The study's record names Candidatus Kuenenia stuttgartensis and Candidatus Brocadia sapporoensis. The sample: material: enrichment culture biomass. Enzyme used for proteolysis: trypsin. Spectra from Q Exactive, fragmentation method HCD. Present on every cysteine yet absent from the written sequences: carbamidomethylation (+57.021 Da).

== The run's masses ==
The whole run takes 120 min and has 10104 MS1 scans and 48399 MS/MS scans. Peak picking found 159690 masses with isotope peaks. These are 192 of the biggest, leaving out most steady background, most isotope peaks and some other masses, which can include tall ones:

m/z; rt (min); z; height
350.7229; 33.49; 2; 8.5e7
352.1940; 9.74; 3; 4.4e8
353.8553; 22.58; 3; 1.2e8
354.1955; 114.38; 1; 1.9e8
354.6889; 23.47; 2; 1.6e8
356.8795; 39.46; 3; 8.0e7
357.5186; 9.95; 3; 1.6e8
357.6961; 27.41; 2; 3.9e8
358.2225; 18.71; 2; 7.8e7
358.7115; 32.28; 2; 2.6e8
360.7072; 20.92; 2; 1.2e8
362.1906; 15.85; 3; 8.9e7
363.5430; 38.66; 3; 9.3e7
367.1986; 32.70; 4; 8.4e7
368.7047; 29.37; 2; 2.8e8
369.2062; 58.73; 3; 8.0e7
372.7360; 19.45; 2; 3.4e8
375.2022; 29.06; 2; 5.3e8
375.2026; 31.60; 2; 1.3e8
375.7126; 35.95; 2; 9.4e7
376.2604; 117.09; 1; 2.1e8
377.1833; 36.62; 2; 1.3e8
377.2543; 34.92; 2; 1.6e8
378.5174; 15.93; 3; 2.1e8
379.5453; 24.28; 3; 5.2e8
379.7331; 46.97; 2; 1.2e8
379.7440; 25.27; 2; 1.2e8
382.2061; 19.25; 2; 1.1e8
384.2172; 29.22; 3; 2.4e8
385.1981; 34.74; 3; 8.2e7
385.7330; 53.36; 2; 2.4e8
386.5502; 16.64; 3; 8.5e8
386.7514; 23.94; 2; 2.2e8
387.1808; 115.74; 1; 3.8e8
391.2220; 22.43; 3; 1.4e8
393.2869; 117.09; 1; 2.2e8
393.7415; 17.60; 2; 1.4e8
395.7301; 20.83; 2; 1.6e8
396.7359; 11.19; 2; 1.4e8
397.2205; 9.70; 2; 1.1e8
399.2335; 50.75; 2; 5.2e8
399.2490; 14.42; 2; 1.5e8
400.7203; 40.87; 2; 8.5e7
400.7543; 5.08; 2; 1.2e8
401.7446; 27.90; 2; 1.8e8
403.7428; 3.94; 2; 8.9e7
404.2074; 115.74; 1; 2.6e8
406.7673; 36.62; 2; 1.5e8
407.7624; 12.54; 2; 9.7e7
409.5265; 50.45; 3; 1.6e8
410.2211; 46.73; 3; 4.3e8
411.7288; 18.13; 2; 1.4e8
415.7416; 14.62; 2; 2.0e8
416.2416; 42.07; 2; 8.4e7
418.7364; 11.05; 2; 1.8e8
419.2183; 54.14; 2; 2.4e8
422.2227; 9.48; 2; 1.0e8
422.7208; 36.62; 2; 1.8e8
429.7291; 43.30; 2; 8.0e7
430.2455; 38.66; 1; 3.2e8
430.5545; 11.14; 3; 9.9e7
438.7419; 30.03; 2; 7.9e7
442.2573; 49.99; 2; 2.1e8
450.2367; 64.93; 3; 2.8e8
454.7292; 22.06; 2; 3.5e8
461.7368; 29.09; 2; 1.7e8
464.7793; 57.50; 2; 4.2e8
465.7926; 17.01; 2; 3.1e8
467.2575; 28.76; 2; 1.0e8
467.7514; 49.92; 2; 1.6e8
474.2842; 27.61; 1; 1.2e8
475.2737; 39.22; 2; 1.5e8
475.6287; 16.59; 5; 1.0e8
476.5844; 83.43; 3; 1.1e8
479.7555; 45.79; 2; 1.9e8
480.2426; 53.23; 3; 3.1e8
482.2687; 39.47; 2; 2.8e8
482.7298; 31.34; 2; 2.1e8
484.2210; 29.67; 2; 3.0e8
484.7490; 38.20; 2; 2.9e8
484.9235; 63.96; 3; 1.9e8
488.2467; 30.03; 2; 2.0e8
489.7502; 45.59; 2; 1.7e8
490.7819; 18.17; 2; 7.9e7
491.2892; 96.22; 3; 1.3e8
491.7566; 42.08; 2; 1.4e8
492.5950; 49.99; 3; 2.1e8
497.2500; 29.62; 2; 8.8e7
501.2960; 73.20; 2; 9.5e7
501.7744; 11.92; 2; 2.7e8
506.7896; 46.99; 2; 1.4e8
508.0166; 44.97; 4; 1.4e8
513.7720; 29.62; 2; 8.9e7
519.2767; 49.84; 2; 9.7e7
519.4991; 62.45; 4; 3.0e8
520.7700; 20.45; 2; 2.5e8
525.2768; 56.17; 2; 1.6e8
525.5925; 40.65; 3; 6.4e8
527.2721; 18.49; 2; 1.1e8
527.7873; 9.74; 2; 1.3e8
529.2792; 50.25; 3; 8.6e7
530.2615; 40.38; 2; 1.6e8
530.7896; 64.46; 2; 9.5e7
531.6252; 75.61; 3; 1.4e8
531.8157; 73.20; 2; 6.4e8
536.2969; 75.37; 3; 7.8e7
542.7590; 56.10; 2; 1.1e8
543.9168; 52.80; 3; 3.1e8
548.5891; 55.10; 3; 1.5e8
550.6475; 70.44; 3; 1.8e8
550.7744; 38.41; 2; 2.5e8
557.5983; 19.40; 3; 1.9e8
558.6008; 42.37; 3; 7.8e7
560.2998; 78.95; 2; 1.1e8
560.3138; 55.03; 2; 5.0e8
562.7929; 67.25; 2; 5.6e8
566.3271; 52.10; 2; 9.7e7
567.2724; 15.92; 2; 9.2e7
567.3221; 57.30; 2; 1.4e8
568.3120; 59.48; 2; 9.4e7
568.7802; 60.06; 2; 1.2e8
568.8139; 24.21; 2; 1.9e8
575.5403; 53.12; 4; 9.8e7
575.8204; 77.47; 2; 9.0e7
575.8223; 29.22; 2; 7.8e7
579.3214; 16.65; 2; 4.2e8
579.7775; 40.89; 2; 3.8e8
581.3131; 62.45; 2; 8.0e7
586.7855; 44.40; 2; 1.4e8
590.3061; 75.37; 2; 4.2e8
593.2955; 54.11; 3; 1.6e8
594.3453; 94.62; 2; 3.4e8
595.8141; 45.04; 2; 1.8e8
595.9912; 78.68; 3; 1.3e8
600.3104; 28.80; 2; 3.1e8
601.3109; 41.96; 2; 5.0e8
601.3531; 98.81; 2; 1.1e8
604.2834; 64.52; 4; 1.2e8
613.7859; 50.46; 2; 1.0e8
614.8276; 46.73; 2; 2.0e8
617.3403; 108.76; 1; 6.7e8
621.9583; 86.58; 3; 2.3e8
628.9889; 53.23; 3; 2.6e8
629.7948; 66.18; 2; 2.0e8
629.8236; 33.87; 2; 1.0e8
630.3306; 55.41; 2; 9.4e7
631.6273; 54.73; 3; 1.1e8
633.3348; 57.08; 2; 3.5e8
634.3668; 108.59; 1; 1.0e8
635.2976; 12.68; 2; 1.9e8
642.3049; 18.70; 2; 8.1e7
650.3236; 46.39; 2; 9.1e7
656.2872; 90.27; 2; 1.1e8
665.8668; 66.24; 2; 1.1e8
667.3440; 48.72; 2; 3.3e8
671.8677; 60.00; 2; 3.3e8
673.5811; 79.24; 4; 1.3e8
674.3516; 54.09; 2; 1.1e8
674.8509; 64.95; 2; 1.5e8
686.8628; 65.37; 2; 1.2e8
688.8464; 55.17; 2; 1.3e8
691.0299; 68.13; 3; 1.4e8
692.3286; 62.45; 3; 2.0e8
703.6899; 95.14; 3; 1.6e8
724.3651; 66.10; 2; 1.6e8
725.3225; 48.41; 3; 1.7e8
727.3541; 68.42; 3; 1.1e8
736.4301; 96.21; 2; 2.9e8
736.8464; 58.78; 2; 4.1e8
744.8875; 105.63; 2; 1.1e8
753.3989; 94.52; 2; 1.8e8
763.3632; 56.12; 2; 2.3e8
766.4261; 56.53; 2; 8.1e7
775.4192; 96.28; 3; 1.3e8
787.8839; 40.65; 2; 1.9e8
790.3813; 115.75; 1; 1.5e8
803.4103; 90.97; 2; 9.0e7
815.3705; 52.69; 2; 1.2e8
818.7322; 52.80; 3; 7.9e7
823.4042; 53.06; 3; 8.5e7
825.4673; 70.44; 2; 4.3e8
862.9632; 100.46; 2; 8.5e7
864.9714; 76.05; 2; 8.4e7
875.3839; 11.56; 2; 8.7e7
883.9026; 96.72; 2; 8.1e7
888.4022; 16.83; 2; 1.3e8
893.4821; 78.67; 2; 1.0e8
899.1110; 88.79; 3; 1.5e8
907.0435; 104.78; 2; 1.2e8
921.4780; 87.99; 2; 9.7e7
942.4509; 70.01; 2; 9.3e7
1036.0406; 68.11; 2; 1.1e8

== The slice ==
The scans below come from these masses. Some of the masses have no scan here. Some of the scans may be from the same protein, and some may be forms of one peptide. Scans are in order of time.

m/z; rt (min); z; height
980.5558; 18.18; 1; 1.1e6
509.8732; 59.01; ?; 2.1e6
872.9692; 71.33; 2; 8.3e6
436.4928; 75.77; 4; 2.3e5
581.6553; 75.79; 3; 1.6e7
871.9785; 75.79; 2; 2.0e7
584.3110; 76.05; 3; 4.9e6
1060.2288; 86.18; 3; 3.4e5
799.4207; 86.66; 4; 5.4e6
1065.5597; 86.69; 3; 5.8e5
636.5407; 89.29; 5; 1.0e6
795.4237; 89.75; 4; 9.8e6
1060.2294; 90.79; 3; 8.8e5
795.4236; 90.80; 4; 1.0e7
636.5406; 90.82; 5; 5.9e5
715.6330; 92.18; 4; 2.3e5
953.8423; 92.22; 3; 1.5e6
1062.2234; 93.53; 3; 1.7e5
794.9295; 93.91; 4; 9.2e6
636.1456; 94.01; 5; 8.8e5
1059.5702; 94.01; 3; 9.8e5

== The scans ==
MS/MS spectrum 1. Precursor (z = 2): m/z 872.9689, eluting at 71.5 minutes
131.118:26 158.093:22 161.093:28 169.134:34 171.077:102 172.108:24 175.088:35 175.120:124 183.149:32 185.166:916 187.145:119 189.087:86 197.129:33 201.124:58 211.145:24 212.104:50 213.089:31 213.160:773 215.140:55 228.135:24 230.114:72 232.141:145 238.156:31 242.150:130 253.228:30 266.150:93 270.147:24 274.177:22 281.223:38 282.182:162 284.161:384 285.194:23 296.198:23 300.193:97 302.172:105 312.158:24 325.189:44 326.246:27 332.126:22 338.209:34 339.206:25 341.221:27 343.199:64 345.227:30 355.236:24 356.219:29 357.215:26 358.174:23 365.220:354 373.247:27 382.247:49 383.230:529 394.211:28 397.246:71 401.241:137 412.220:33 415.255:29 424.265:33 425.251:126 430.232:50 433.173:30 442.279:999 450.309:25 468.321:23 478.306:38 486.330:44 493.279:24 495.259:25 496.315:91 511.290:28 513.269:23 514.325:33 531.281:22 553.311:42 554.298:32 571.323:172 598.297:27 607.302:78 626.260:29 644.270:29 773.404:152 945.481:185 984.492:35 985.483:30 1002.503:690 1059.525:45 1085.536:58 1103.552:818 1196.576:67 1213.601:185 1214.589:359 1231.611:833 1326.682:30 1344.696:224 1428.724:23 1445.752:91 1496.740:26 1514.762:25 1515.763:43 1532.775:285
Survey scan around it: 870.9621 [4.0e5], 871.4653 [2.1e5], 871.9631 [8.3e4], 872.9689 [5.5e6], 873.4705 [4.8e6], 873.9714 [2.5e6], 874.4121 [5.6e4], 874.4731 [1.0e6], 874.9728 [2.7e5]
Hits:
- VISTIQTGATW(ox)EPLGR - fairly confident, 90%
Source protein: Hydrazine synthase subunit gamma (kuste2860, Q1Q0T3, Kuenenia stuttgartiensis)
Annotated peaks:
| m/z | ion |
|---|---|
| 175.120 | y1 |
| 232.141 | y2 |
| 345.227 | y3 |
| 442.279 | y4 |
| 571.323 | y5 |
| 773.404 | y6 |
| 945.481 | y8 |
| 1002.503 | y9 |
| 1103.552 | y10 |
| 1231.611 | y11 |
| 1344.696 | y12 |
| 1445.752 | y13 |
| 1532.775 | y14 |
| 213.160 | b2 |
| 300.193 | b3 |
| 401.241 | b4 |
| 514.325 | b5 |
| 158.093 | y1-NH3 |
| 424.265 | y4-H2O |
| 425.251 | y4-NH3 |
| 553.311 | y5-H2O |
| 554.298 | y5-NH3 |
| 984.492 | y9-H2O |
| 985.483 | y9-NH3 |
| 1085.536 | y10-H2O |
| 1213.601 | y11-H2O |
| 1214.589 | y11-NH3 |
| 607.302 | y11-H2O++ |
| 1326.682 | y12-H2O |
| 1428.724 | y13-NH3 |
| 1514.762 | y14-H2O |
| 1515.763 | y14-NH3 |
| 282.182 | b3-H2O |
| 383.230 | b4-H2O |
| 496.315 | b5-H2O |
| 185.166 | a2 |
| 373.247 | a4 |
| 486.330 | a5 |
| 161.093 | internal ST-CO |
| 171.077 | internal ST-H2O |
| 183.149 | internal PL-CO |
| 187.145 | internal TI-CO |
| 189.087 | internal ST |
| 197.129 | internal TI-H2O |
| 201.124 | internal IS |
| 211.145 | internal PL |
| 212.104 | internal QT-H2O |
| 215.140 | internal TI |
| 230.114 | internal QT |
| 242.150 | internal IQ |
| 284.161 | internal IST-H2O |
| 302.172 | internal IST |
| 325.189 | internal TIQ-H2O |
| 332.126 | internal W(ox)E |
| 343.199 | internal TIQ |
| 358.174 | internal QTGA |
| 415.255 | internal ISTI |
| 430.232 | internal STIQ |
| 433.173 | internal TW(ox)E |

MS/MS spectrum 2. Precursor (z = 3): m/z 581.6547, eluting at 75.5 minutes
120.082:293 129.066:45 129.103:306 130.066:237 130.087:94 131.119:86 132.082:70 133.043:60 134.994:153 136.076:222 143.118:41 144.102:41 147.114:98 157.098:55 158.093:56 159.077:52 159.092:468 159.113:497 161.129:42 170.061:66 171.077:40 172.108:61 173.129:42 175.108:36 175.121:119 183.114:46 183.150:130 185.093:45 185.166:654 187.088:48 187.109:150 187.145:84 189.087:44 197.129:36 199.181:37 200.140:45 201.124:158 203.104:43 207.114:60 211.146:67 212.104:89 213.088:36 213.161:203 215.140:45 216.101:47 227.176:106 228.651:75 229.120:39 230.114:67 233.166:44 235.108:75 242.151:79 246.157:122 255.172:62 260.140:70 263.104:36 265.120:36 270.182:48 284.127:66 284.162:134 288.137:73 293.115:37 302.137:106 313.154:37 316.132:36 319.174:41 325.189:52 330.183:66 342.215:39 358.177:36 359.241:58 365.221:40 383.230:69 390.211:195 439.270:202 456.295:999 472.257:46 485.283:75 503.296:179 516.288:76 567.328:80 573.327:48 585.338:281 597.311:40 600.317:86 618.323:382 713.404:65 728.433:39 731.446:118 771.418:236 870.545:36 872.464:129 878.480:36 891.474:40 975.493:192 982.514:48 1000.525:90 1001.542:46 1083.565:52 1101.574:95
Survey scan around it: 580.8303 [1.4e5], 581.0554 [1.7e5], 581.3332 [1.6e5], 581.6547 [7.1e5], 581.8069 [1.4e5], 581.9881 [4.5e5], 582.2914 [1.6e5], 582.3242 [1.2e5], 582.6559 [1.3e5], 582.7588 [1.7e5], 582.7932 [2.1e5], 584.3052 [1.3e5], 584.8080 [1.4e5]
Compared with scan 1, the neutral mass is about 1.98 Da lighter. The peaks in common include scan 1's b2. Shifted by that mass: scan 1's y6 to 771.418, y9 to 1000.525, y10 to 1101.574.
Hits:
- VISTIQTGATWEPLGR(me) - leaning, 65%
Source protein: Hydrazine synthase subunit gamma (kuste2860, Q1Q0T3, Kuenenia stuttgartiensis), if the peptide is right
Annotated peaks:
| m/z | ion |
|---|---|
| 246.157 | y2 |
| 359.241 | y3 |
| 456.295 | y4 |
| 228.651 | y4++ |
| 585.338 | y5 |
| 771.418 | y6 |
| 872.464 | y7 |
| 472.257 | y8++ |
| 1000.525 | y9 |
| 1101.574 | y10 |
| 213.161 | b2 |
| 172.108 | y1-NH3 |
| 342.215 | y3-NH3 |
| 439.270 | y4-NH3 |
| 567.328 | y5-H2O |
| 982.514 | y9-H2O |
| 1083.565 | y10-H2O |
| 383.230 | b4-H2O |
| 185.166 | a2 |
| 212.104 | internal TGA-H2O |
| 230.114 | internal TGA |
| 358.177 | internal QTGA |
| 159.092 | Imm-W |

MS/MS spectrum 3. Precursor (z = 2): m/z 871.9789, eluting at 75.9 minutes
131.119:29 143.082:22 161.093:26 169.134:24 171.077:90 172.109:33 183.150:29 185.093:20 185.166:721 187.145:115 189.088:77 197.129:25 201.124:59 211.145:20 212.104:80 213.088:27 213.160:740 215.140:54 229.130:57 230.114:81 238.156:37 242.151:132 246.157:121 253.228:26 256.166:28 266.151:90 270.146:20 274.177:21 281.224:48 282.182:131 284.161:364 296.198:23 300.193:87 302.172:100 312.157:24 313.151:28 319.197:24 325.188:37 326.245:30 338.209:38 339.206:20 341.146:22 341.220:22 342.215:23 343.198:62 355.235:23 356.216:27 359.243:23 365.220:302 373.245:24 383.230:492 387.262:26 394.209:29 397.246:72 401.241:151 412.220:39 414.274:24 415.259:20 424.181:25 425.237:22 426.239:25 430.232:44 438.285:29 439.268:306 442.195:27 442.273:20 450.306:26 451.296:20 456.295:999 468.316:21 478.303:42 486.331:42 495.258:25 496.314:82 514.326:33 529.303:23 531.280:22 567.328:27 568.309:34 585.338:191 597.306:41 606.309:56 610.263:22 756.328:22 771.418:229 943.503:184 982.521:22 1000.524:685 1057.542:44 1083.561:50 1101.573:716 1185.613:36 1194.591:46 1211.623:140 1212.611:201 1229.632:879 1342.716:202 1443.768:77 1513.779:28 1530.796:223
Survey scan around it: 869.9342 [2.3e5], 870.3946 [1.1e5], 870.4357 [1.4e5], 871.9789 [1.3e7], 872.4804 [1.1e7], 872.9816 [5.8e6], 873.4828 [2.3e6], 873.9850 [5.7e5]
Against scan 1, this peptide measures about 1.98 Da lighter. The peaks in common include scan 1's b2, b3, b4 and b5. Shifted by that mass: that scan's y6 to 771.418, y8 to 943.503, y9 to 1000.524, y10 to 1101.573, y11 to 1229.632.
Hits:
- VISTIQTGATWEPLGR(me) - fairly confident, 90%
Source protein: Hydrazine synthase subunit gamma (kuste2860, Q1Q0T3, Kuenenia stuttgartiensis)
Annotated peaks:
| m/z | ion |
|---|---|
| 246.157 | y2 |
| 359.243 | y3 |
| 456.295 | y4 |
| 585.338 | y5 |
| 771.418 | y6 |
| 943.503 | y8 |
| 1000.524 | y9 |
| 1101.573 | y10 |
| 1229.632 | y11 |
| 1342.716 | y12 |
| 1443.768 | y13 |
| 1530.796 | y14 |
| 213.160 | b2 |
| 300.193 | b3 |
| 401.241 | b4 |
| 514.326 | b5 |
| 172.109 | y1-NH3 |
| 229.130 | y2-NH3 |
| 342.215 | y3-NH3 |
| 438.285 | y4-H2O |
| 439.268 | y4-NH3 |
| 567.328 | y5-H2O |
| 568.309 | y5-NH3 |
| 982.521 | y9-H2O |
| 1083.561 | y10-H2O |
| 1211.623 | y11-H2O |
| 1212.611 | y11-NH3 |
| 606.309 | y11-H2O++ |
| 1513.779 | y14-NH3 |
| 282.182 | b3-H2O |
| 383.230 | b4-H2O |
| 496.314 | b5-H2O |
| 185.166 | a2 |
| 373.245 | a4 |
| 486.331 | a5 |
| 161.093 | internal ST-CO |
| 171.077 | internal ST-H2O |
| 183.150 | internal PL-CO |
| 187.145 | internal TI-CO |
| 189.088 | internal ST |
| 197.129 | internal TI-H2O |
| 201.124 | internal IS |
| 211.145 | internal PL |
| 212.104 | internal QT-H2O |
| 215.140 | internal TI |
| 230.114 | internal QT |
| 242.151 | internal IQ |
| 284.161 | internal IST-H2O |
| 302.172 | internal IST |
| 325.188 | internal TIQ-H2O |
| 343.198 | internal TIQ |
| 415.259 | internal ISTI |
| 430.232 | internal STIQ |

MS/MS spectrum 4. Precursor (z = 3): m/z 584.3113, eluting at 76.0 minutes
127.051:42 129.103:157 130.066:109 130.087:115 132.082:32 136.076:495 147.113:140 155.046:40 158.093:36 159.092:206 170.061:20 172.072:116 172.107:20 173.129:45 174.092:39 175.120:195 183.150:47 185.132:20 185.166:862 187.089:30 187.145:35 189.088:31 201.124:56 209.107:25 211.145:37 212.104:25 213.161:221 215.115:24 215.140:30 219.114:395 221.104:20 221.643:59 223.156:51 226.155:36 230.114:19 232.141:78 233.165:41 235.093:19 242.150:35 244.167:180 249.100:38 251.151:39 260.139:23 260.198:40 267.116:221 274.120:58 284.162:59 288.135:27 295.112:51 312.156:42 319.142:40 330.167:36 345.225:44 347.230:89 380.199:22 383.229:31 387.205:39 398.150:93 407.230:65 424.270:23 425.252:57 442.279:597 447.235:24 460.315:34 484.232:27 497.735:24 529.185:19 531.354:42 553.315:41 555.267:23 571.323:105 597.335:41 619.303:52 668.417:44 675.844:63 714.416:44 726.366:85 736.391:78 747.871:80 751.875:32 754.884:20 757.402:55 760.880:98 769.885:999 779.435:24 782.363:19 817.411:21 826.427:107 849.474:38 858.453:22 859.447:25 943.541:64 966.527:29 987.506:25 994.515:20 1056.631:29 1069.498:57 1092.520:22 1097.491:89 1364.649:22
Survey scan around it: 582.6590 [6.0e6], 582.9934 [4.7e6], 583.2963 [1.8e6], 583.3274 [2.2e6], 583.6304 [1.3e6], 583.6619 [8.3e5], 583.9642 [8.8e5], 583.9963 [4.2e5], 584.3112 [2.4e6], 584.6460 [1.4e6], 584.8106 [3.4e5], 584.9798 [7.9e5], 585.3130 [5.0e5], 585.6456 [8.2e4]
Hits: no peptide assigned

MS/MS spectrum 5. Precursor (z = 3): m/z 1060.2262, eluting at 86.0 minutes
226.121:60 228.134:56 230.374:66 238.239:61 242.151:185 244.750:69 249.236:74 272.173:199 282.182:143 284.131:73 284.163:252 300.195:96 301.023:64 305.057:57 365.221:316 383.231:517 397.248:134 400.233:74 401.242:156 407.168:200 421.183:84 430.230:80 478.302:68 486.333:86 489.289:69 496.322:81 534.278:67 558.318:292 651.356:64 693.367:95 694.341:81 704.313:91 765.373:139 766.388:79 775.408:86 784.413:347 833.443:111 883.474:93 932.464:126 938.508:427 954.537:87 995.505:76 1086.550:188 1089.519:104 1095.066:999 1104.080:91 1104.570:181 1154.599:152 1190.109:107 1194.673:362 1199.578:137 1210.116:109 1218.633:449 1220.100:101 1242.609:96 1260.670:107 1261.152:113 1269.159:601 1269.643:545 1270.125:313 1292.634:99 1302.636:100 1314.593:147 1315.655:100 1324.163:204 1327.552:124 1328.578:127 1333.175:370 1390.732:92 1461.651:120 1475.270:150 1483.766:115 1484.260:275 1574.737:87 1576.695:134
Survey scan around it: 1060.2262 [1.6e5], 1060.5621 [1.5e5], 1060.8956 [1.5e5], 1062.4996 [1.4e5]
Hits:
- VISTIQTGATW(ox)EPLGREEPLTVPEVHFR - leaning, 75%
Source protein: Hydrazine synthase subunit gamma (kuste2860, Q1Q0T3, Kuenenia stuttgartiensis), if the peptide is right
Annotated peaks:
| m/z | ion |
|---|---|
| 558.318 | y4 |
| 784.413 | y6 |
| 883.474 | y7 |
| 1194.673 | y10 |
| 833.443 | y14++ |
| 938.508 | y16++ |
| 1104.080 | y18++ |
| 1154.599 | y19++ |
| 1190.109 | y20++ |
| 1218.633 | y21++ |
| 1269.159 | y22++ |
| 1333.175 | y23++ |
| 1483.766 | y26++ |
| 300.195 | b3 |
| 401.242 | b4 |
| 766.388 | y6-H2O |
| 1095.066 | y18-H2O++ |
| 1210.116 | y21-NH3++ |
| 1324.163 | y23-H2O++ |
| 1475.270 | y26-NH3++ |
| 282.182 | b3-H2O |
| 383.231 | b4-H2O |
| 496.322 | b5-H2O |
| 954.537 | b10-H2O |
| 242.151 | internal IQ |
| 430.230 | internal STIQ |
| 1484.260 | y26++ isotope |

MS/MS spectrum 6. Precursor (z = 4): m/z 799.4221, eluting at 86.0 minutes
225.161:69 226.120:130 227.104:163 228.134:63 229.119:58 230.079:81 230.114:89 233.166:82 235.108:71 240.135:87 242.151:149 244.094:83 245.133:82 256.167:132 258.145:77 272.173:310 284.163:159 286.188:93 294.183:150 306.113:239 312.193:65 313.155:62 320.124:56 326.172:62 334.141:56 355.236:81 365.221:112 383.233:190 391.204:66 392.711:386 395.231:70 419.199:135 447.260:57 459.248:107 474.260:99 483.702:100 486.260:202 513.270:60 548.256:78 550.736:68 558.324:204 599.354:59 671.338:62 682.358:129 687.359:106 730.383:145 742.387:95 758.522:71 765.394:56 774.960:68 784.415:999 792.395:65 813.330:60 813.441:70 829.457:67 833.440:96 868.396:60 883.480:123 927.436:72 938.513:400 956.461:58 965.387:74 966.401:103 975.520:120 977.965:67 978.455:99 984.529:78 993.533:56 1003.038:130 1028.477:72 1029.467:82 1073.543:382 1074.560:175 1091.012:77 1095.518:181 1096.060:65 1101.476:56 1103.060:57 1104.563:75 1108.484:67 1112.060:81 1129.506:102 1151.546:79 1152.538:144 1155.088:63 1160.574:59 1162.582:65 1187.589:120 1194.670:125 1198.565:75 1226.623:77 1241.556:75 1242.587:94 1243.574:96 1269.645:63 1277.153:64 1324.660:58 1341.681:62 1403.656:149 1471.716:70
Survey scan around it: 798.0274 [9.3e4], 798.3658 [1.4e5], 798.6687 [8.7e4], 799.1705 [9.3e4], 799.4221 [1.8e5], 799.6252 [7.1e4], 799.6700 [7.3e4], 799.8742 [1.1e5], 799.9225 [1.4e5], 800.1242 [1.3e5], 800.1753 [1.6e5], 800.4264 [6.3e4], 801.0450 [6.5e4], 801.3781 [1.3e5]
Hits:
- VISTIQTGATW(diox)EPLGREEPLTVPEVHFR - fairly confident, 85%
Source protein: Hydrazine synthase subunit gamma (kuste2860, Q1Q0T3, Kuenenia stuttgartiensis)
Annotated peaks:
| m/z | ion |
|---|---|
| 459.248 | y3 |
| 558.324 | y4 |
| 687.359 | y5 |
| 784.415 | y6 |
| 392.711 | y6++ |
| 883.480 | y7 |
| 984.529 | y8 |
| 1194.670 | y10 |
| 833.440 | y14++ |
| 938.513 | y16++ |
| 1003.038 | y17++ |
| 1112.060 | y18++ |
| 1162.582 | y19++ |
| 1226.623 | y21++ |
| 1277.153 | y22++ |
| 1103.060 | y18-H2O++ |
| 383.233 | b4-H2O |
| 230.114 | internal TGA |
| 294.183 | internal PLT-H2O |
| 312.193 | internal PLT |
| 326.172 | internal VPE |
| 682.358 | internal PLGREE |

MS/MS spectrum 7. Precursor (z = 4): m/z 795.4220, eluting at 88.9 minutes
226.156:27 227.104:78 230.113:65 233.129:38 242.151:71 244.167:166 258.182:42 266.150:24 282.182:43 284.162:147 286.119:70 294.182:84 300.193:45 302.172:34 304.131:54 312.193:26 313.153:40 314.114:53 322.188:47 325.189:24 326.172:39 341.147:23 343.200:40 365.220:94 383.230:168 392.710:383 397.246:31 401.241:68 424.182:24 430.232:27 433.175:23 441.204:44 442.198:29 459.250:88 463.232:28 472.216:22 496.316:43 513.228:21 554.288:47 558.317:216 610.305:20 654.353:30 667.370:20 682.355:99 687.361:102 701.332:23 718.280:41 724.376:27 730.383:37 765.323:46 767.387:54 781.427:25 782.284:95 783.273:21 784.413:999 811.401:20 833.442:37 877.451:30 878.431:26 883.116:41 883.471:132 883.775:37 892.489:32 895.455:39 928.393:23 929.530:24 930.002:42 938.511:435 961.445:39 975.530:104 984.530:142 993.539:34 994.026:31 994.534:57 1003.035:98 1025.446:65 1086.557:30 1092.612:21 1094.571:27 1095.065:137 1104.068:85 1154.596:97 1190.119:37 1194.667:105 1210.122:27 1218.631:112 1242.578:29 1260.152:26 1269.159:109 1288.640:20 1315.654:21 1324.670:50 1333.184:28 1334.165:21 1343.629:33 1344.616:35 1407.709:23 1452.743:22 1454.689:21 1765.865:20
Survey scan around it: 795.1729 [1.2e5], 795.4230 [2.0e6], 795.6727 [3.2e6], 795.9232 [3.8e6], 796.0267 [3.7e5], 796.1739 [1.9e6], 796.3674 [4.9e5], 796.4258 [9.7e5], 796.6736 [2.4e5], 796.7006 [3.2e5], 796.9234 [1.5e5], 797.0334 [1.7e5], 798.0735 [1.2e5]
Relative to scan 6, this peptide measures about 16.00 Da lighter. The peaks in common include that scan's y5, y6, y6++, y8, y10, y14++, y16++ and y17++. Shifted by that mass, divided by the ion's charge: scan 6's y18++ to 1104.068, y19++ to 1154.596, y21++ to 1218.631, y22++ to 1269.159.
Hits:
- VISTIQTGATW(ox)EPLGREEPLTVPEVHFR - fairly confident, 90%
Source protein: Hydrazine synthase subunit gamma (kuste2860, Q1Q0T3, Kuenenia stuttgartiensis)
Annotated peaks:
| m/z | ion |
|---|---|
| 322.188 | y2 |
| 459.250 | y3 |
| 558.317 | y4 |
| 687.361 | y5 |
| 784.413 | y6 |
| 392.710 | y6++ |
| 984.530 | y8 |
| 1194.667 | y10 |
| 1452.743 | y12 |
| 833.442 | y14++ |
| 938.511 | y16++ |
| 1003.035 | y17++ |
| 1104.068 | y18++ |
| 1154.596 | y19++ |
| 1190.119 | y20++ |
| 1218.631 | y21++ |
| 1269.159 | y22++ |
| 1333.184 | y23++ |
| 300.193 | b3 |
| 401.241 | b4 |
| 767.387 | y6-NH3 |
| 930.002 | y16-NH3++ |
| 994.026 | y17-H2O++ |
| 1095.065 | y18-H2O++ |
| 1260.152 | y22-H2O++ |
| 1324.670 | y23-NH3++ |
| 282.182 | b3-H2O |
| 383.230 | b4-H2O |
| 496.316 | b5-H2O |
| 227.104 | internal EP |
| 230.113 | internal QT |
| 242.151 | internal IQ |
| 284.162 | internal IST-H2O |
| 286.119 | internal TW(ox)-H2O |
| 294.182 | internal PLT-H2O |
| 302.172 | internal IST |
| 304.131 | internal TW(ox) |
| 312.193 | internal PLT |
| 325.189 | internal TIQ-H2O |
| 326.172 | internal VPE |
| 343.200 | internal TIQ |
| 430.232 | internal STIQ |
| 433.175 | internal TW(ox)E |
| 463.232 | internal PEVH |
| 472.216 | internal GREE |
| 610.305 | internal PEVHF |
| 682.355 | internal PLGREE |
| 994.534 | y17-H2O++ isotope |

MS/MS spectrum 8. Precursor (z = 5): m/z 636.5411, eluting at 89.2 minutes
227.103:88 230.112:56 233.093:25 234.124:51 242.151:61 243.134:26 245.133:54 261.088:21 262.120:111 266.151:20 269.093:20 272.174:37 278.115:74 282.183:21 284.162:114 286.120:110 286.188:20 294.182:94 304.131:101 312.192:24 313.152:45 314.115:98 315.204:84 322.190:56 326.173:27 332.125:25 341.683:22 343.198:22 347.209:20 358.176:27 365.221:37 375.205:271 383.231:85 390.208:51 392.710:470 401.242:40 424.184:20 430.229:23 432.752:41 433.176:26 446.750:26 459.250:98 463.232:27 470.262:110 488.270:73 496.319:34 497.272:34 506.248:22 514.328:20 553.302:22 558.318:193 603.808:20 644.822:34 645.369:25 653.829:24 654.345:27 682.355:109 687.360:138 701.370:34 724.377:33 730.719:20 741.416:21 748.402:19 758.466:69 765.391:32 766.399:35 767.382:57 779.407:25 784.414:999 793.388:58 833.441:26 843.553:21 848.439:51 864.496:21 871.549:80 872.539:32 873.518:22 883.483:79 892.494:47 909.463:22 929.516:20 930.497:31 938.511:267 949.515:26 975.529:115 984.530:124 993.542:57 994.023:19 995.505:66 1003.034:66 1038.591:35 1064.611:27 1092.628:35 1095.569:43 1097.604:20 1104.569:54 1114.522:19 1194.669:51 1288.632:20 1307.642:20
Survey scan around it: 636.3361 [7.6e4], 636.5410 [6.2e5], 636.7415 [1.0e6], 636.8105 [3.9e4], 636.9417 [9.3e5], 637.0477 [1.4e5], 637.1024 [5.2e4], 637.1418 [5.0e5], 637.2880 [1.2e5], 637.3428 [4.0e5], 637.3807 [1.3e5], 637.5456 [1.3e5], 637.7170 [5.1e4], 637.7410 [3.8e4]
The same neutral mass as scan 7, at another charge and at about the same time. Shared peaks include scan 7's y5, y6, y6++, y8, y10, y14++, y16++ and y17++.
Hits:
- VISTIQTGATW(ox)EPLGREEPLTVPEVHFR - tentative, 60%
Source protein: Hydrazine synthase subunit gamma (kuste2860, Q1Q0T3, Kuenenia stuttgartiensis), if the peptide is right
Annotated peaks:
| m/z | ion |
|---|---|
| 322.190 | y2 |
| 459.250 | y3 |
| 558.318 | y4 |
| 687.360 | y5 |
| 784.414 | y6 |
| 392.710 | y6++ |
| 883.483 | y7 |
| 984.530 | y8 |
| 1194.669 | y10 |
| 833.441 | y14++ |
| 938.511 | y16++ |
| 1003.034 | y17++ |
| 401.242 | b4 |
| 514.328 | b5 |
| 766.399 | y6-H2O |
| 767.382 | y6-NH3 |
| 994.023 | y17-H2O++ |
| 282.183 | b3-H2O |
| 383.231 | b4-H2O |
| 496.319 | b5-H2O |
| 227.103 | internal EP |
| 242.151 | internal IQ |
| 286.120 | internal TW(ox)-H2O |
| 294.182 | internal PLT-H2O |
| 304.131 | internal TW(ox) |
| 312.192 | internal PLT |
| 314.115 | internal W(ox)E-H2O |
| 326.173 | internal VPE |
| 332.125 | internal W(ox)E |
| 343.198 | internal TIQ |
| 358.176 | internal QTGA |
| 430.229 | internal STIQ |
| 433.176 | internal TW(ox)E |
| 463.232 | internal PEVH |
| 682.355 | internal PLGREE |

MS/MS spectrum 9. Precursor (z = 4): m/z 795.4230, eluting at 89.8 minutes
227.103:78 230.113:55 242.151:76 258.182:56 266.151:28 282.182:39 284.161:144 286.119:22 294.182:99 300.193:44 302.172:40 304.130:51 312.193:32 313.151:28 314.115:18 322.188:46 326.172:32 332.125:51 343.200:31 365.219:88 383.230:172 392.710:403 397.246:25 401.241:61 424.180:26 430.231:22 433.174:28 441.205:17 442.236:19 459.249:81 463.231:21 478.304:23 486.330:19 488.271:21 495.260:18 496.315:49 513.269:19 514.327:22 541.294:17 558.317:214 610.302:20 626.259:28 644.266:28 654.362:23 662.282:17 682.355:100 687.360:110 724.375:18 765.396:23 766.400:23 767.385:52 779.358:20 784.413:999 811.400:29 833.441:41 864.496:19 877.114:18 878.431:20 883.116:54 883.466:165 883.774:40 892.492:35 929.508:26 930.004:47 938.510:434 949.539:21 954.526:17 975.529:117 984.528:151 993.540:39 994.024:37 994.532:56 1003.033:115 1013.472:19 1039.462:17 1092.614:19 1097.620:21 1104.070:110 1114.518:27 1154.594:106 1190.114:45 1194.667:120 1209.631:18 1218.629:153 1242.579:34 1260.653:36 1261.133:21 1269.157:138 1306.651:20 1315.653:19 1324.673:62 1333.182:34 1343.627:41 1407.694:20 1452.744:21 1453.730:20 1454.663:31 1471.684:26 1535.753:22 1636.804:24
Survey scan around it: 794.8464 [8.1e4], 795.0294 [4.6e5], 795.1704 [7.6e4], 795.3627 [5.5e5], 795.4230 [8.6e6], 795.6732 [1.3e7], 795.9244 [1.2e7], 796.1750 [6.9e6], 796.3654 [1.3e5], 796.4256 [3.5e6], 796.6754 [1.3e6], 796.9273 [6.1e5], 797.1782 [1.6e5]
Same precursor as scan 7. Shared peaks include that scan's y16++, y17++, y18++, y19++, y20++, y21++, y22++ and y23++.
Hits:
- VISTIQTGATW(ox)EPLGREEPLTVPEVHFR - fairly confident, 90%
Source protein: Hydrazine synthase subunit gamma (kuste2860, Q1Q0T3, Kuenenia stuttgartiensis)
Annotated peaks:
| m/z | ion |
|---|---|
| 322.188 | y2 |
| 459.249 | y3 |
| 558.317 | y4 |
| 687.360 | y5 |
| 784.413 | y6 |
| 392.710 | y6++ |
| 984.528 | y8 |
| 1097.620 | y9 |
| 1194.667 | y10 |
| 1452.744 | y12 |
| 833.441 | y14++ |
| 938.510 | y16++ |
| 1003.033 | y17++ |
| 1104.070 | y18++ |
| 1154.594 | y19++ |
| 1190.114 | y20++ |
| 1218.629 | y21++ |
| 1269.157 | y22++ |
| 1333.182 | y23++ |
| 300.193 | b3 |
| 401.241 | b4 |
| 514.327 | b5 |
| 541.294 | y4-NH3 |
| 766.400 | y6-H2O |
| 767.385 | y6-NH3 |
| 929.508 | y16-H2O++ |
| 930.004 | y16-NH3++ |
| 994.024 | y17-H2O++ |
| 1324.673 | y23-NH3++ |
| 282.182 | b3-H2O |
| 383.230 | b4-H2O |
| 496.315 | b5-H2O |
| 954.526 | b10-H2O |
| 486.330 | a5 |
| 227.103 | internal EP |
| 230.113 | internal QT |
| 242.151 | internal IQ |
| 284.161 | internal IST-H2O |
| 286.119 | internal TW(ox)-H2O |
| 294.182 | internal PLT-H2O |
| 302.172 | internal IST |
| 304.130 | internal TW(ox) |
| 312.193 | internal PLT |
| 314.115 | internal W(ox)E-H2O |
| 326.172 | internal VPE |
| 332.125 | internal W(ox)E |
| 343.200 | internal TIQ |
| 430.231 | internal STIQ |
| 433.174 | internal TW(ox)E |
| 463.231 | internal PEVH |
| 610.302 | internal PEVHF |
| 682.355 | internal PLGREE |
| 994.532 | y17-H2O++ isotope |

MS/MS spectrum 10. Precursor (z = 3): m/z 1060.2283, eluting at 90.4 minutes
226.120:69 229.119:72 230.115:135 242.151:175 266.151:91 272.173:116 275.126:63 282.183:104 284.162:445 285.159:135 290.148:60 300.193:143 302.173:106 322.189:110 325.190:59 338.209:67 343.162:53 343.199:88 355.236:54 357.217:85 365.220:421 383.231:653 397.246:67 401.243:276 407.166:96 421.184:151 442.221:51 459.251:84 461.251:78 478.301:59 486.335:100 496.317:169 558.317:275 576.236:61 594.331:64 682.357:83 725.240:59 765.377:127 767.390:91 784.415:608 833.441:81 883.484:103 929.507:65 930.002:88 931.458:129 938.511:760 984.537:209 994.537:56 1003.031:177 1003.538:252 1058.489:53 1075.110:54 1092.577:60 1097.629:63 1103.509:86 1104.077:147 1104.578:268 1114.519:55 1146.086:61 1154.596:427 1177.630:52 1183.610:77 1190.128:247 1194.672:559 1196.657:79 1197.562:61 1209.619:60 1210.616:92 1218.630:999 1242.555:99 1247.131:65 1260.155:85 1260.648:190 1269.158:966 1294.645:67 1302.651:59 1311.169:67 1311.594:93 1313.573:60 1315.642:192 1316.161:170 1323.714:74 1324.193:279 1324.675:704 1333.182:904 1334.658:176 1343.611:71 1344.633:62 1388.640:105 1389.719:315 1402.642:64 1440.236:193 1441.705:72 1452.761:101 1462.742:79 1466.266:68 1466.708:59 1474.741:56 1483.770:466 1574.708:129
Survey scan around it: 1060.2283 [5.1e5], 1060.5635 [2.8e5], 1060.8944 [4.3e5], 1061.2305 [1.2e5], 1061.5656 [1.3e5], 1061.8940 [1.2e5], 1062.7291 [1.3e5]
The same neutral mass as scan 9, at another charge. Recurring here: scan 9's y16++, y17++, y18++, y19++, y20++, y21++, y22++ and y23++.
Hits:
- VISTIQTGATW(ox)EPLGREEPLTVPEVHFR - fairly confident, 90%
Source protein: Hydrazine synthase subunit gamma (kuste2860, Q1Q0T3, Kuenenia stuttgartiensis)
Annotated peaks:
| m/z | ion |
|---|---|
| 322.189 | y2 |
| 459.251 | y3 |
| 558.317 | y4 |
| 784.415 | y6 |
| 883.484 | y7 |
| 984.537 | y8 |
| 1097.629 | y9 |
| 1194.672 | y10 |
| 1323.714 | y11 |
| 1452.761 | y12 |
| 833.441 | y14++ |
| 938.511 | y16++ |
| 1003.031 | y17++ |
| 1104.077 | y18++ |
| 1154.596 | y19++ |
| 1190.128 | y20++ |
| 1218.630 | y21++ |
| 1269.158 | y22++ |
| 1333.182 | y23++ |
| 1389.719 | y24++ |
| 1440.236 | y25++ |
| 1483.770 | y26++ |
| 300.193 | b3 |
| 401.243 | b4 |
| 1311.169 | b24++ |
| 442.221 | y3-NH3 |
| 767.390 | y6-NH3 |
| 1177.630 | y10-NH3 |
| 929.507 | y16-H2O++ |
| 930.002 | y16-NH3++ |
| 994.537 | y17-NH3++ |
| 1146.086 | y19-NH3++ |
| 1209.619 | y21-H2O++ |
| 1260.155 | y22-H2O++ |
| 1260.648 | y22-NH3++ |
| 1324.193 | y23-H2O++ |
| 1324.675 | y23-NH3++ |
| 1474.741 | y26-H2O++ |
| 282.183 | b3-H2O |
| 383.231 | b4-H2O |
| 496.317 | b5-H2O |
| 1302.651 | b24-NH3++ |
| 229.119 | internal EV |
| 230.115 | internal QT |
| 242.151 | internal IQ |
| 284.162 | internal IST-H2O |
| 302.173 | internal IST |
| 325.190 | internal TIQ-H2O |
| 343.199 | internal TIQ |
| 682.357 | internal PLGREE |
| 1003.538 | y17++ isotope |
| 1104.578 | y18++ isotope |

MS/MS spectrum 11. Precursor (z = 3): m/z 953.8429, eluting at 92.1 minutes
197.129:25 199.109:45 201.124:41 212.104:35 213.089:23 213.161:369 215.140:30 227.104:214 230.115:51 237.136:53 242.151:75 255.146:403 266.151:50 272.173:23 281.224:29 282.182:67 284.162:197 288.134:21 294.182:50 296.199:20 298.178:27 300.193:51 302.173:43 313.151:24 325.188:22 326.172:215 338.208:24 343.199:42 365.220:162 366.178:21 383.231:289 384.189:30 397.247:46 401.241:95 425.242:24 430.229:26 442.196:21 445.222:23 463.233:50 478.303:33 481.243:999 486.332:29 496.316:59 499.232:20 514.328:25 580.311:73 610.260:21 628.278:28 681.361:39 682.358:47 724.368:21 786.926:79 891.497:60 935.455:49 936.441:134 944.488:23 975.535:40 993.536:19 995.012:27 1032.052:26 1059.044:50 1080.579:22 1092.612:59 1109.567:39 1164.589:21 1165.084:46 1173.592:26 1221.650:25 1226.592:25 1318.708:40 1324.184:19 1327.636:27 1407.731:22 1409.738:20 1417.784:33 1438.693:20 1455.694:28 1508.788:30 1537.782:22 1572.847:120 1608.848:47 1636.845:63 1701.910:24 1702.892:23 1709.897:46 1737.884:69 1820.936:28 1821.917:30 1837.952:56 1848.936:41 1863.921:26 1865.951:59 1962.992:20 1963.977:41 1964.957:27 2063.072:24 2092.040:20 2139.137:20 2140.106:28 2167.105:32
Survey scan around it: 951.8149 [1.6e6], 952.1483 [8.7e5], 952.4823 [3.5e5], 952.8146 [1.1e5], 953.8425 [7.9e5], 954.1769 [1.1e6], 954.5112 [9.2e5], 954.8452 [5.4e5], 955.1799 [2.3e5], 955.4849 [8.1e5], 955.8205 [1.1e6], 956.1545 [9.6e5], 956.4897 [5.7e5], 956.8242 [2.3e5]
Compared with scan 7, this peptide measures about 319.15 Da lighter. Shared peaks include that scan's b3 and b4. Moved by the same mass, divided by the ion's charge: that scan's y18++ to 944.488 (y16++ here), y19++ to 995.012 (y17++ here), y21++ to 1059.044 (y19++ here), y22++ to 1109.567 (y20++ here), y23++ to 1173.592 (y21++ here).
Hits:
- VISTIQTGATWEPLGREEPLTVPEVH - confident, 99%
Source protein: Hydrazine synthase subunit gamma (kuste2860, Q1Q0T3, Kuenenia stuttgartiensis)
Annotated peaks:
| m/z | ion |
|---|---|
| 255.146 | y2 |
| 384.189 | y3 |
| 481.243 | y4 |
| 580.311 | y5 |
| 681.361 | y6 |
| 891.497 | y8 |
| 1572.847 | y14 |
| 786.926 | y14++ |
| 944.488 | y16++ |
| 995.012 | y17++ |
| 1059.044 | y19++ |
| 1109.567 | y20++ |
| 1173.592 | y21++ |
| 1324.184 | y24++ |
| 213.161 | b2 |
| 300.193 | b3 |
| 401.241 | b4 |
| 514.328 | b5 |
| 237.136 | y2-H2O |
| 366.178 | y3-H2O |
| 463.233 | y4-H2O |
| 1164.589 | y21-H2O++ |
| 1165.084 | y21-NH3++ |
| 282.182 | b3-H2O |
| 383.231 | b4-H2O |
| 496.316 | b5-H2O |
| 486.332 | a5 |
| 197.129 | internal VP |
| 199.109 | internal EP-CO |
| 201.124 | internal IS |
| 212.104 | internal QT-H2O |
| 215.140 | internal TI |
| 227.104 | internal EP |
| 230.115 | internal QT |
| 242.151 | internal IQ |
| 284.162 | internal IST-H2O |
| 288.134 | internal TW |
| 298.178 | internal TVP |
| 302.173 | internal IST |
| 325.188 | internal TIQ-H2O |
| 326.172 | internal VPE |
| 343.199 | internal TIQ |
| 425.242 | internal VPEV |
| 430.229 | internal STIQ |
| 682.358 | internal PLGREE |

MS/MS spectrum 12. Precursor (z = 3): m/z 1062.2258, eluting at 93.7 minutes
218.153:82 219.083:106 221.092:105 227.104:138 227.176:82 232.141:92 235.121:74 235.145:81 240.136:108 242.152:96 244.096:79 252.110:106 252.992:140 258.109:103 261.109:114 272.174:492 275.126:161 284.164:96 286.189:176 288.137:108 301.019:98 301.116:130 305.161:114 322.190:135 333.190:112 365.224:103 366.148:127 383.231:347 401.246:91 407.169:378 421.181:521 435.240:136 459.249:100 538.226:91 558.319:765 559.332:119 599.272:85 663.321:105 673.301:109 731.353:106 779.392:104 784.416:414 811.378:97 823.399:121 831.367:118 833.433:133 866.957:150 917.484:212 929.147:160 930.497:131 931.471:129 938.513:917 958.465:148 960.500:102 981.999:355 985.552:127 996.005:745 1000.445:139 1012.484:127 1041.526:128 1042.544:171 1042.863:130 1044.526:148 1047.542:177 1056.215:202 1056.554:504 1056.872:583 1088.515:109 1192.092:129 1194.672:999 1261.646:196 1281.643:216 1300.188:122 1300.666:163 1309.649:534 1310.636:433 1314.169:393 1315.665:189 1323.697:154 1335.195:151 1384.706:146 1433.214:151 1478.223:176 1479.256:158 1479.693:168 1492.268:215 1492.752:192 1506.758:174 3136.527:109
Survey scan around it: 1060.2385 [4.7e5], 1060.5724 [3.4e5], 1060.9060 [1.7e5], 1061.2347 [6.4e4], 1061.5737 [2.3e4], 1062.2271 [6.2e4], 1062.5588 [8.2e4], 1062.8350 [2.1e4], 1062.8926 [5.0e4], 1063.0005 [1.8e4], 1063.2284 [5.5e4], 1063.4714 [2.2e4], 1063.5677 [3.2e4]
Hits:
- VISTIQTGATWEPLGREEPLTVPEVHFR with a sodium ion in place of a proton (+21.982 Da) (unlocalised) - tentative, 40%
Source protein: Hydrazine synthase subunit gamma (kuste2860, Q1Q0T3, Kuenenia stuttgartiensis), if the peptide is right
Annotated peaks:
| m/z | ion |
|---|---|
| 322.190 | y2 |
| 459.249 | y3 |
| 558.319 | y4 |
| 784.416 | y6 |
| 1194.672 | y10 |
| 1323.697 | y11 |
| 833.433 | y14++ |
| 938.513 | y16++ |
| 401.246 | b4 |
| 1309.649 | b12 |
| 866.957 | b16++ |
| 931.471 | b17++ |
| 996.005 | b18++ |
| 1044.526 | b19++ |
| 1314.169 | b24++ |
| 305.161 | y2-NH3 |
| 1478.223 | y26-NH3++ |
| 383.231 | b4-H2O |
| 1056.215 | precursor-H2O+++ |
| 1056.554 | precursor-NH3+++ |

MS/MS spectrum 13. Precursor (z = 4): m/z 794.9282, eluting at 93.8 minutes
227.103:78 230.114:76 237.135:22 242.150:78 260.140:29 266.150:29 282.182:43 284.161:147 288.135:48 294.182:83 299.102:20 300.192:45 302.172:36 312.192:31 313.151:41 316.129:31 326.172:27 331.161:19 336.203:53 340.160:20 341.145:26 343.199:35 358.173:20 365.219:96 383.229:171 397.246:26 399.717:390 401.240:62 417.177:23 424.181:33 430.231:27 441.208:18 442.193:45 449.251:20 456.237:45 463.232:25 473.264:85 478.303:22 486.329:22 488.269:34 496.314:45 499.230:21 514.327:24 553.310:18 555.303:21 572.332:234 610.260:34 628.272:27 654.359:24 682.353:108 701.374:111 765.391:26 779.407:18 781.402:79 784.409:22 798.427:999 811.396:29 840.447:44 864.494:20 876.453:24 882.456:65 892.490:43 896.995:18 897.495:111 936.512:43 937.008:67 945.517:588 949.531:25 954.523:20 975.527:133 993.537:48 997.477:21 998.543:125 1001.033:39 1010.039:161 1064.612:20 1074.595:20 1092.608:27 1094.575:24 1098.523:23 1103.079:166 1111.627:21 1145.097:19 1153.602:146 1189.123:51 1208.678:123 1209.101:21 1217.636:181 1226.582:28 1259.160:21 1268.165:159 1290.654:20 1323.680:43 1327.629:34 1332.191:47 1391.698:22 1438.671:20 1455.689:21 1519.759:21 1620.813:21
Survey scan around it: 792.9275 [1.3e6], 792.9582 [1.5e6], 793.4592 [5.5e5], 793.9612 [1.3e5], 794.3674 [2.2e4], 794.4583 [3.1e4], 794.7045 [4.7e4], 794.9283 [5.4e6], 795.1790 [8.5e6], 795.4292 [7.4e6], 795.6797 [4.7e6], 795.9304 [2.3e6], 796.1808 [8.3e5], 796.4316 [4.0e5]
Against scan 3, this peptide measures about 1433.74 Da heavier. Shared peaks include scan 3's b3, b4 and b5.
Hits:
- VISTIQTGATWEPLGREEPLTVPEVHFR(me) - fairly confident, 90%
Source protein: Hydrazine synthase subunit gamma (kuste2860, Q1Q0T3, Kuenenia stuttgartiensis)
Annotated peaks:
| m/z | ion |
|---|---|
| 336.203 | y2 |
| 473.264 | y3 |
| 237.135 | y3++ |
| 572.332 | y4 |
| 701.374 | y5 |
| 798.427 | y6 |
| 399.717 | y6++ |
| 897.495 | y7 |
| 449.251 | y7++ |
| 998.543 | y8 |
| 1111.627 | y9 |
| 1208.678 | y10 |
| 840.447 | y14++ |
| 896.995 | y15++ |
| 945.517 | y16++ |
| 1010.039 | y17++ |
| 1103.079 | y18++ |
| 1153.602 | y19++ |
| 1189.123 | y20++ |
| 1217.636 | y21++ |
| 1268.165 | y22++ |
| 1332.191 | y23++ |
| 300.192 | b3 |
| 401.240 | b4 |
| 514.327 | b5 |
| 456.237 | y3-NH3 |
| 555.303 | y4-NH3 |
| 781.402 | y6-NH3 |
| 936.512 | y16-H2O++ |
| 937.008 | y16-NH3++ |
| 1001.033 | y17-H2O++ |
| 1094.575 | y18-NH3++ |
| 1145.097 | y19-NH3++ |
| 1259.160 | y22-H2O++ |
| 1323.680 | y23-NH3++ |
| 282.182 | b3-H2O |
| 383.229 | b4-H2O |
| 496.314 | b5-H2O |
| 954.523 | b10-H2O |
| 486.329 | a5 |
| 227.103 | internal EP |
| 230.114 | internal QT |
| 242.150 | internal IQ |
| 260.140 | internal TW-CO |
| 284.161 | internal IST-H2O |
| 288.135 | internal TW |
| 294.182 | internal PLT-H2O |
| 302.172 | internal IST |
| 312.192 | internal PLT |
| 316.129 | internal WE |
| 326.172 | internal VPE |
| 331.161 | internal TGAT |
| 343.199 | internal TIQ |
| 358.173 | internal QTGA |
| 417.177 | internal TWE |
| 430.231 | internal STIQ |
| 463.232 | internal PEVH |
| 553.310 | internal PLGRE |
| 682.353 | internal PLGREE |

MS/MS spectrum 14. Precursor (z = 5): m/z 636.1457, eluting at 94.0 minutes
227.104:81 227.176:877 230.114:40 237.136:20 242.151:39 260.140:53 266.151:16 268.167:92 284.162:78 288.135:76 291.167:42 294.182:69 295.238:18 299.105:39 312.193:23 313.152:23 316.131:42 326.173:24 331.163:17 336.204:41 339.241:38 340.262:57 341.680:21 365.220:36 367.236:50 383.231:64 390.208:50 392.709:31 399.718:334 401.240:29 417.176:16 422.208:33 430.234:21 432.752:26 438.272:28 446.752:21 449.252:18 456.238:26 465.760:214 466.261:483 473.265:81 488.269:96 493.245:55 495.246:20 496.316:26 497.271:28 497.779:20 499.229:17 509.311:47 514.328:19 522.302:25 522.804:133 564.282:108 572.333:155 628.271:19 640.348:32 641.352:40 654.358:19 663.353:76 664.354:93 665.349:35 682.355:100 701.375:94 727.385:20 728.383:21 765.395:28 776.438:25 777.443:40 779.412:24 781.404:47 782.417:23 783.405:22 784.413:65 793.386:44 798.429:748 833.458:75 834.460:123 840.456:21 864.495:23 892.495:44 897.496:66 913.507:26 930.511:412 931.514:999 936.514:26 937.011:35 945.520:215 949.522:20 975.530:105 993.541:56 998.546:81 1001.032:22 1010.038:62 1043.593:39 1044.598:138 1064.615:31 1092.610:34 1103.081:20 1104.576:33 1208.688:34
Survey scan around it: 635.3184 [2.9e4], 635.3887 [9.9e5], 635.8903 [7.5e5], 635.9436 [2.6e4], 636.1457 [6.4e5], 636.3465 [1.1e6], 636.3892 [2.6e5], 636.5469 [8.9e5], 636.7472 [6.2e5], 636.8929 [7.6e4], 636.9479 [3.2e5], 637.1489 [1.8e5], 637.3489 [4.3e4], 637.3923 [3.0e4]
Same neutral mass as scan 13, in a different charge state and at about the same time. Recurring here: that scan's y7, y7++, y8, y10, y14++, y16++, y17++ and y18++.
Hits:
- VISTIQTGATWEPLGREEPLTVPEVHFR(me) - fairly confident, 85%
Source protein: Hydrazine synthase subunit gamma (kuste2860, Q1Q0T3, Kuenenia stuttgartiensis)
Annotated peaks:
| m/z | ion |
|---|---|
| 336.204 | y2 |
| 473.265 | y3 |
| 237.136 | y3++ |
| 572.333 | y4 |
| 701.375 | y5 |
| 798.429 | y6 |
| 399.718 | y6++ |
| 897.496 | y7 |
| 449.252 | y7++ |
| 998.546 | y8 |
| 1208.688 | y10 |
| 840.456 | y14++ |
| 945.520 | y16++ |
| 1010.038 | y17++ |
| 1103.081 | y18++ |
| 401.240 | b4 |
| 514.328 | b5 |
| 456.238 | y3-NH3 |
| 781.404 | y6-NH3 |
| 936.514 | y16-H2O++ |
| 937.011 | y16-NH3++ |
| 1001.032 | y17-H2O++ |
| 383.231 | b4-H2O |
| 496.316 | b5-H2O |
| 230.114 | internal TGA |
| 268.167 | internal PLG |
| 294.182 | internal PLT-H2O |
| 312.193 | internal PLT |
| 326.173 | internal VPE |
| 331.163 | internal TGAT |
| 417.176 | internal TWE |
| 430.234 | internal STIQ |
| 682.355 | internal PLGREE |

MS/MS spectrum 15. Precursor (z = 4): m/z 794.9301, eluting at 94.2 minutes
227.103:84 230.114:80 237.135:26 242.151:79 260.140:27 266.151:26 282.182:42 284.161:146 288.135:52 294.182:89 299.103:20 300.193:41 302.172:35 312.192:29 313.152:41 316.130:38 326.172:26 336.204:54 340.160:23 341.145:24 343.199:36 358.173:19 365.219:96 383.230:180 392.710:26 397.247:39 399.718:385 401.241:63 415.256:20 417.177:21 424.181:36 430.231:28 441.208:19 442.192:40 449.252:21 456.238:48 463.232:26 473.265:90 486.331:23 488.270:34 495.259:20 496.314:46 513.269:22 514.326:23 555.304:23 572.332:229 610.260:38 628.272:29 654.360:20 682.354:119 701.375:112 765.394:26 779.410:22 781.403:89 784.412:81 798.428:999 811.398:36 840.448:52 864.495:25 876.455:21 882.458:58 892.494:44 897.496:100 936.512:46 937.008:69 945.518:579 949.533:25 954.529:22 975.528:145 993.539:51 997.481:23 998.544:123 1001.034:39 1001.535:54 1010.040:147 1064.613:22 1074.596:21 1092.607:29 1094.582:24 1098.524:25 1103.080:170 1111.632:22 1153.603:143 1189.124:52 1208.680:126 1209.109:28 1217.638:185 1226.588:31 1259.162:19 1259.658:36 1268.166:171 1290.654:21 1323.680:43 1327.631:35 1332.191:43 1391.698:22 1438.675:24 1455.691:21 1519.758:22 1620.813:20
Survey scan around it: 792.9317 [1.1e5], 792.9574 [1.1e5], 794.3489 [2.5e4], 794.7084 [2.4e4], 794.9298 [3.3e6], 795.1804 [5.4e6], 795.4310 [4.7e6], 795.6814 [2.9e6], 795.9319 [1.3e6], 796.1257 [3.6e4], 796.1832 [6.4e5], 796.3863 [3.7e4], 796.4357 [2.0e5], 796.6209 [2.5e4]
Same neutral mass as scan 14, at another charge and at about the same time. The peaks in common include that scan's y7, y7++, y8, y10, y14++, y16++, y17++ and y18++.
Hits:
- VISTIQTGATWEPLGREEPLTVPEVHFR(me) - fairly confident, 90%
Source protein: Hydrazine synthase subunit gamma (kuste2860, Q1Q0T3, Kuenenia stuttgartiensis)
Annotated peaks:
| m/z | ion |
|---|---|
| 336.204 | y2 |
| 473.265 | y3 |
| 237.135 | y3++ |
| 572.332 | y4 |
| 701.375 | y5 |
| 798.428 | y6 |
| 399.718 | y6++ |
| 897.496 | y7 |
| 449.252 | y7++ |
| 998.544 | y8 |
| 1111.632 | y9 |
| 1208.680 | y10 |
| 840.448 | y14++ |
| 945.518 | y16++ |
| 1010.040 | y17++ |
| 1103.080 | y18++ |
| 1153.603 | y19++ |
| 1189.124 | y20++ |
| 1217.638 | y21++ |
| 1268.166 | y22++ |
| 1332.191 | y23++ |
| 300.193 | b3 |
| 401.241 | b4 |
| 514.326 | b5 |
| 456.238 | y3-NH3 |
| 555.304 | y4-NH3 |
| 781.403 | y6-NH3 |
| 936.512 | y16-H2O++ |
| 937.008 | y16-NH3++ |
| 1001.034 | y17-H2O++ |
| 1001.535 | y17-NH3++ |
| 1209.109 | y21-NH3++ |
| 1259.162 | y22-H2O++ |
| 1323.680 | y23-NH3++ |
| 282.182 | b3-H2O |
| 383.230 | b4-H2O |
| 496.314 | b5-H2O |
| 954.529 | b10-H2O |
| 486.331 | a5 |
| 227.103 | internal EP |
| 230.114 | internal QT |
| 242.151 | internal IQ |
| 260.140 | internal TW-CO |
| 284.161 | internal IST-H2O |
| 288.135 | internal TW |
| 294.182 | internal PLT-H2O |
| 302.172 | internal IST |
| 312.192 | internal PLT |
| 316.130 | internal WE |
| 326.172 | internal VPE |
| 343.199 | internal TIQ |
| 358.173 | internal QTGA |
| 415.256 | internal ISTI |
| 417.177 | internal TWE |
| 430.231 | internal STIQ |
| 463.232 | internal PEVH |
| 682.354 | internal PLGREE |
| 1259.658 | y22-H2O++ isotope |

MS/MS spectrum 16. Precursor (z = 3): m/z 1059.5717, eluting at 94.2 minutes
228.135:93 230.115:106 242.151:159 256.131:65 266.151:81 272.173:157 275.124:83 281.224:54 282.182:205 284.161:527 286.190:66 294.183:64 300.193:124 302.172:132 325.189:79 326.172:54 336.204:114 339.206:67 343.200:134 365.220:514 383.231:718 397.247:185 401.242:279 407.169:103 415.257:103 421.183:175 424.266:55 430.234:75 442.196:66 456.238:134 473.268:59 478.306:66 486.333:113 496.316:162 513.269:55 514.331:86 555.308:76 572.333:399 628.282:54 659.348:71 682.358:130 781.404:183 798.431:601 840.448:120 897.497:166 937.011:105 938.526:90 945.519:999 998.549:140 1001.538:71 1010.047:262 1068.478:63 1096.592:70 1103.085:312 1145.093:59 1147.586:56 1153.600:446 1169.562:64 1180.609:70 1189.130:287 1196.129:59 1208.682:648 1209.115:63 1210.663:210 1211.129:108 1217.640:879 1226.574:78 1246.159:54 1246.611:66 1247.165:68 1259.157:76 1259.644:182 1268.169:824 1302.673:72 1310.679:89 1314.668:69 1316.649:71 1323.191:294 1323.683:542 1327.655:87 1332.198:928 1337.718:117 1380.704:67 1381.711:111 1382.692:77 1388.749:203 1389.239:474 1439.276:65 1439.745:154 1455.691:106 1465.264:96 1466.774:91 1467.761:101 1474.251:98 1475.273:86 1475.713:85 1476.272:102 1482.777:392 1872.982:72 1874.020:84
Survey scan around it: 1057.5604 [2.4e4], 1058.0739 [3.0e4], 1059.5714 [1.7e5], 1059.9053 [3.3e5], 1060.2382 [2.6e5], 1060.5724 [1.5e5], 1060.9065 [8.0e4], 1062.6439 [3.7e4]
The same neutral mass as scan 14, in a different charge state and at about the same time. The peaks in common include that scan's y6, y7, y8, y10, y14++, y16++, y17++ and y18++.
Hits:
- VISTIQTGATWEPLGREEPLTVPEVHFR(me) - fairly confident, 90%
Source protein: Hydrazine synthase subunit gamma (kuste2860, Q1Q0T3, Kuenenia stuttgartiensis)
Annotated peaks:
| m/z | ion |
|---|---|
| 336.204 | y2 |
| 473.268 | y3 |
| 572.333 | y4 |
| 798.431 | y6 |
| 897.497 | y7 |
| 998.549 | y8 |
| 1208.682 | y10 |
| 1337.718 | y11 |
| 1466.774 | y12 |
| 840.448 | y14++ |
| 945.519 | y16++ |
| 1010.047 | y17++ |
| 1103.085 | y18++ |
| 1153.600 | y19++ |
| 1189.130 | y20++ |
| 1217.640 | y21++ |
| 1268.169 | y22++ |
| 1332.198 | y23++ |
| 1388.749 | y24++ |
| 1439.276 | y25++ |
| 1482.777 | y26++ |
| 300.193 | b3 |
| 401.242 | b4 |
| 514.331 | b5 |
| 456.238 | y3-NH3 |
| 555.308 | y4-NH3 |
| 781.404 | y6-NH3 |
| 1872.982 | y16-NH3 |
| 937.011 | y16-NH3++ |
| 1001.538 | y17-NH3++ |
| 1145.093 | y19-NH3++ |
| 1180.609 | y20-NH3++ |
| 1209.115 | y21-NH3++ |
| 1259.157 | y22-H2O++ |
| 1259.644 | y22-NH3++ |
| 1323.191 | y23-H2O++ |
| 1323.683 | y23-NH3++ |
| 1474.251 | y26-NH3++ |
| 282.182 | b3-H2O |
| 383.231 | b4-H2O |
| 496.316 | b5-H2O |
| 486.333 | a5 |
| 230.115 | internal QT |
| 242.151 | internal IQ |
| 284.161 | internal IST-H2O |
| 302.172 | internal IST |
| 325.189 | internal TIQ-H2O |
| 326.172 | internal VPE |
| 343.200 | internal TIQ |
| 415.257 | internal ISTI |
| 424.266 | internal PLGR |
| 430.234 | internal STIQ |
| 682.358 | internal PLGREE |
| 1389.239 | y24++ isotope |

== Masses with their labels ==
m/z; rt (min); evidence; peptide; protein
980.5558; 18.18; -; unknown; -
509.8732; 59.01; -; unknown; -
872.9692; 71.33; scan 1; VISTIQTGATW(ox)EPLGR; kuste2860
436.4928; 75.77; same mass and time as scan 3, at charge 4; VISTIQTGATWEPLGR(me); kuste2860
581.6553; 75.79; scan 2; VISTIQTGATWEPLGR(me) (uncertain); kuste2860, if the peptide is right
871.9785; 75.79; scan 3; VISTIQTGATWEPLGR(me); kuste2860
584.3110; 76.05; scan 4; unknown; -
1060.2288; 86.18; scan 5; VISTIQTGATW(ox)EPLGREEPLTVPEVHFR (uncertain); kuste2860, if the peptide is right
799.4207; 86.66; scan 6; VISTIQTGATW(diox)EPLGREEPLTVPEVHFR; kuste2860
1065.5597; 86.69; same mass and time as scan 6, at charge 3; VISTIQTGATW(diox)EPLGREEPLTVPEVHFR; kuste2860
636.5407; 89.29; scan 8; VISTIQTGATW(ox)EPLGREEPLTVPEVHFR (uncertain); kuste2860, if the peptide is right
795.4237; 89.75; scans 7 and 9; VISTIQTGATW(ox)EPLGREEPLTVPEVHFR; kuste2860
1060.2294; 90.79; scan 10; VISTIQTGATW(ox)EPLGREEPLTVPEVHFR; kuste2860
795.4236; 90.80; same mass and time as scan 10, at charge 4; VISTIQTGATW(ox)EPLGREEPLTVPEVHFR; kuste2860
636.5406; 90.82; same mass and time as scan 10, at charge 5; VISTIQTGATW(ox)EPLGREEPLTVPEVHFR; kuste2860
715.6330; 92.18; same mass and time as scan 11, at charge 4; VISTIQTGATWEPLGREEPLTVPEVH; kuste2860
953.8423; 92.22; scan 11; VISTIQTGATWEPLGREEPLTVPEVH; kuste2860
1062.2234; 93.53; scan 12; VISTIQTGATWEPLGREEPLTVPEVHFR, carrying a sodium ion in place of a proton (+21.982 Da) at an undetermined site (only a guess); kuste2860, if the peptide is right
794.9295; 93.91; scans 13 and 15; VISTIQTGATWEPLGREEPLTVPEVHFR(me); kuste2860
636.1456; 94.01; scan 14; VISTIQTGATWEPLGREEPLTVPEVHFR(me); kuste2860
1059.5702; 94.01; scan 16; VISTIQTGATWEPLGREEPLTVPEVHFR(me); kuste2860

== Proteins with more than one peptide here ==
- Scans 1, 3, 6, 7, 9, 10, 11, 13, 14, 15 and 16: 3 peptides of Hydrazine synthase subunit gamma (kuste2860, Q1Q0T3, Kuenenia stuttgartiensis). These scans cover residues 44-71 of its 353 residues. Scans 2, 5, 8 and 12 may belong here too.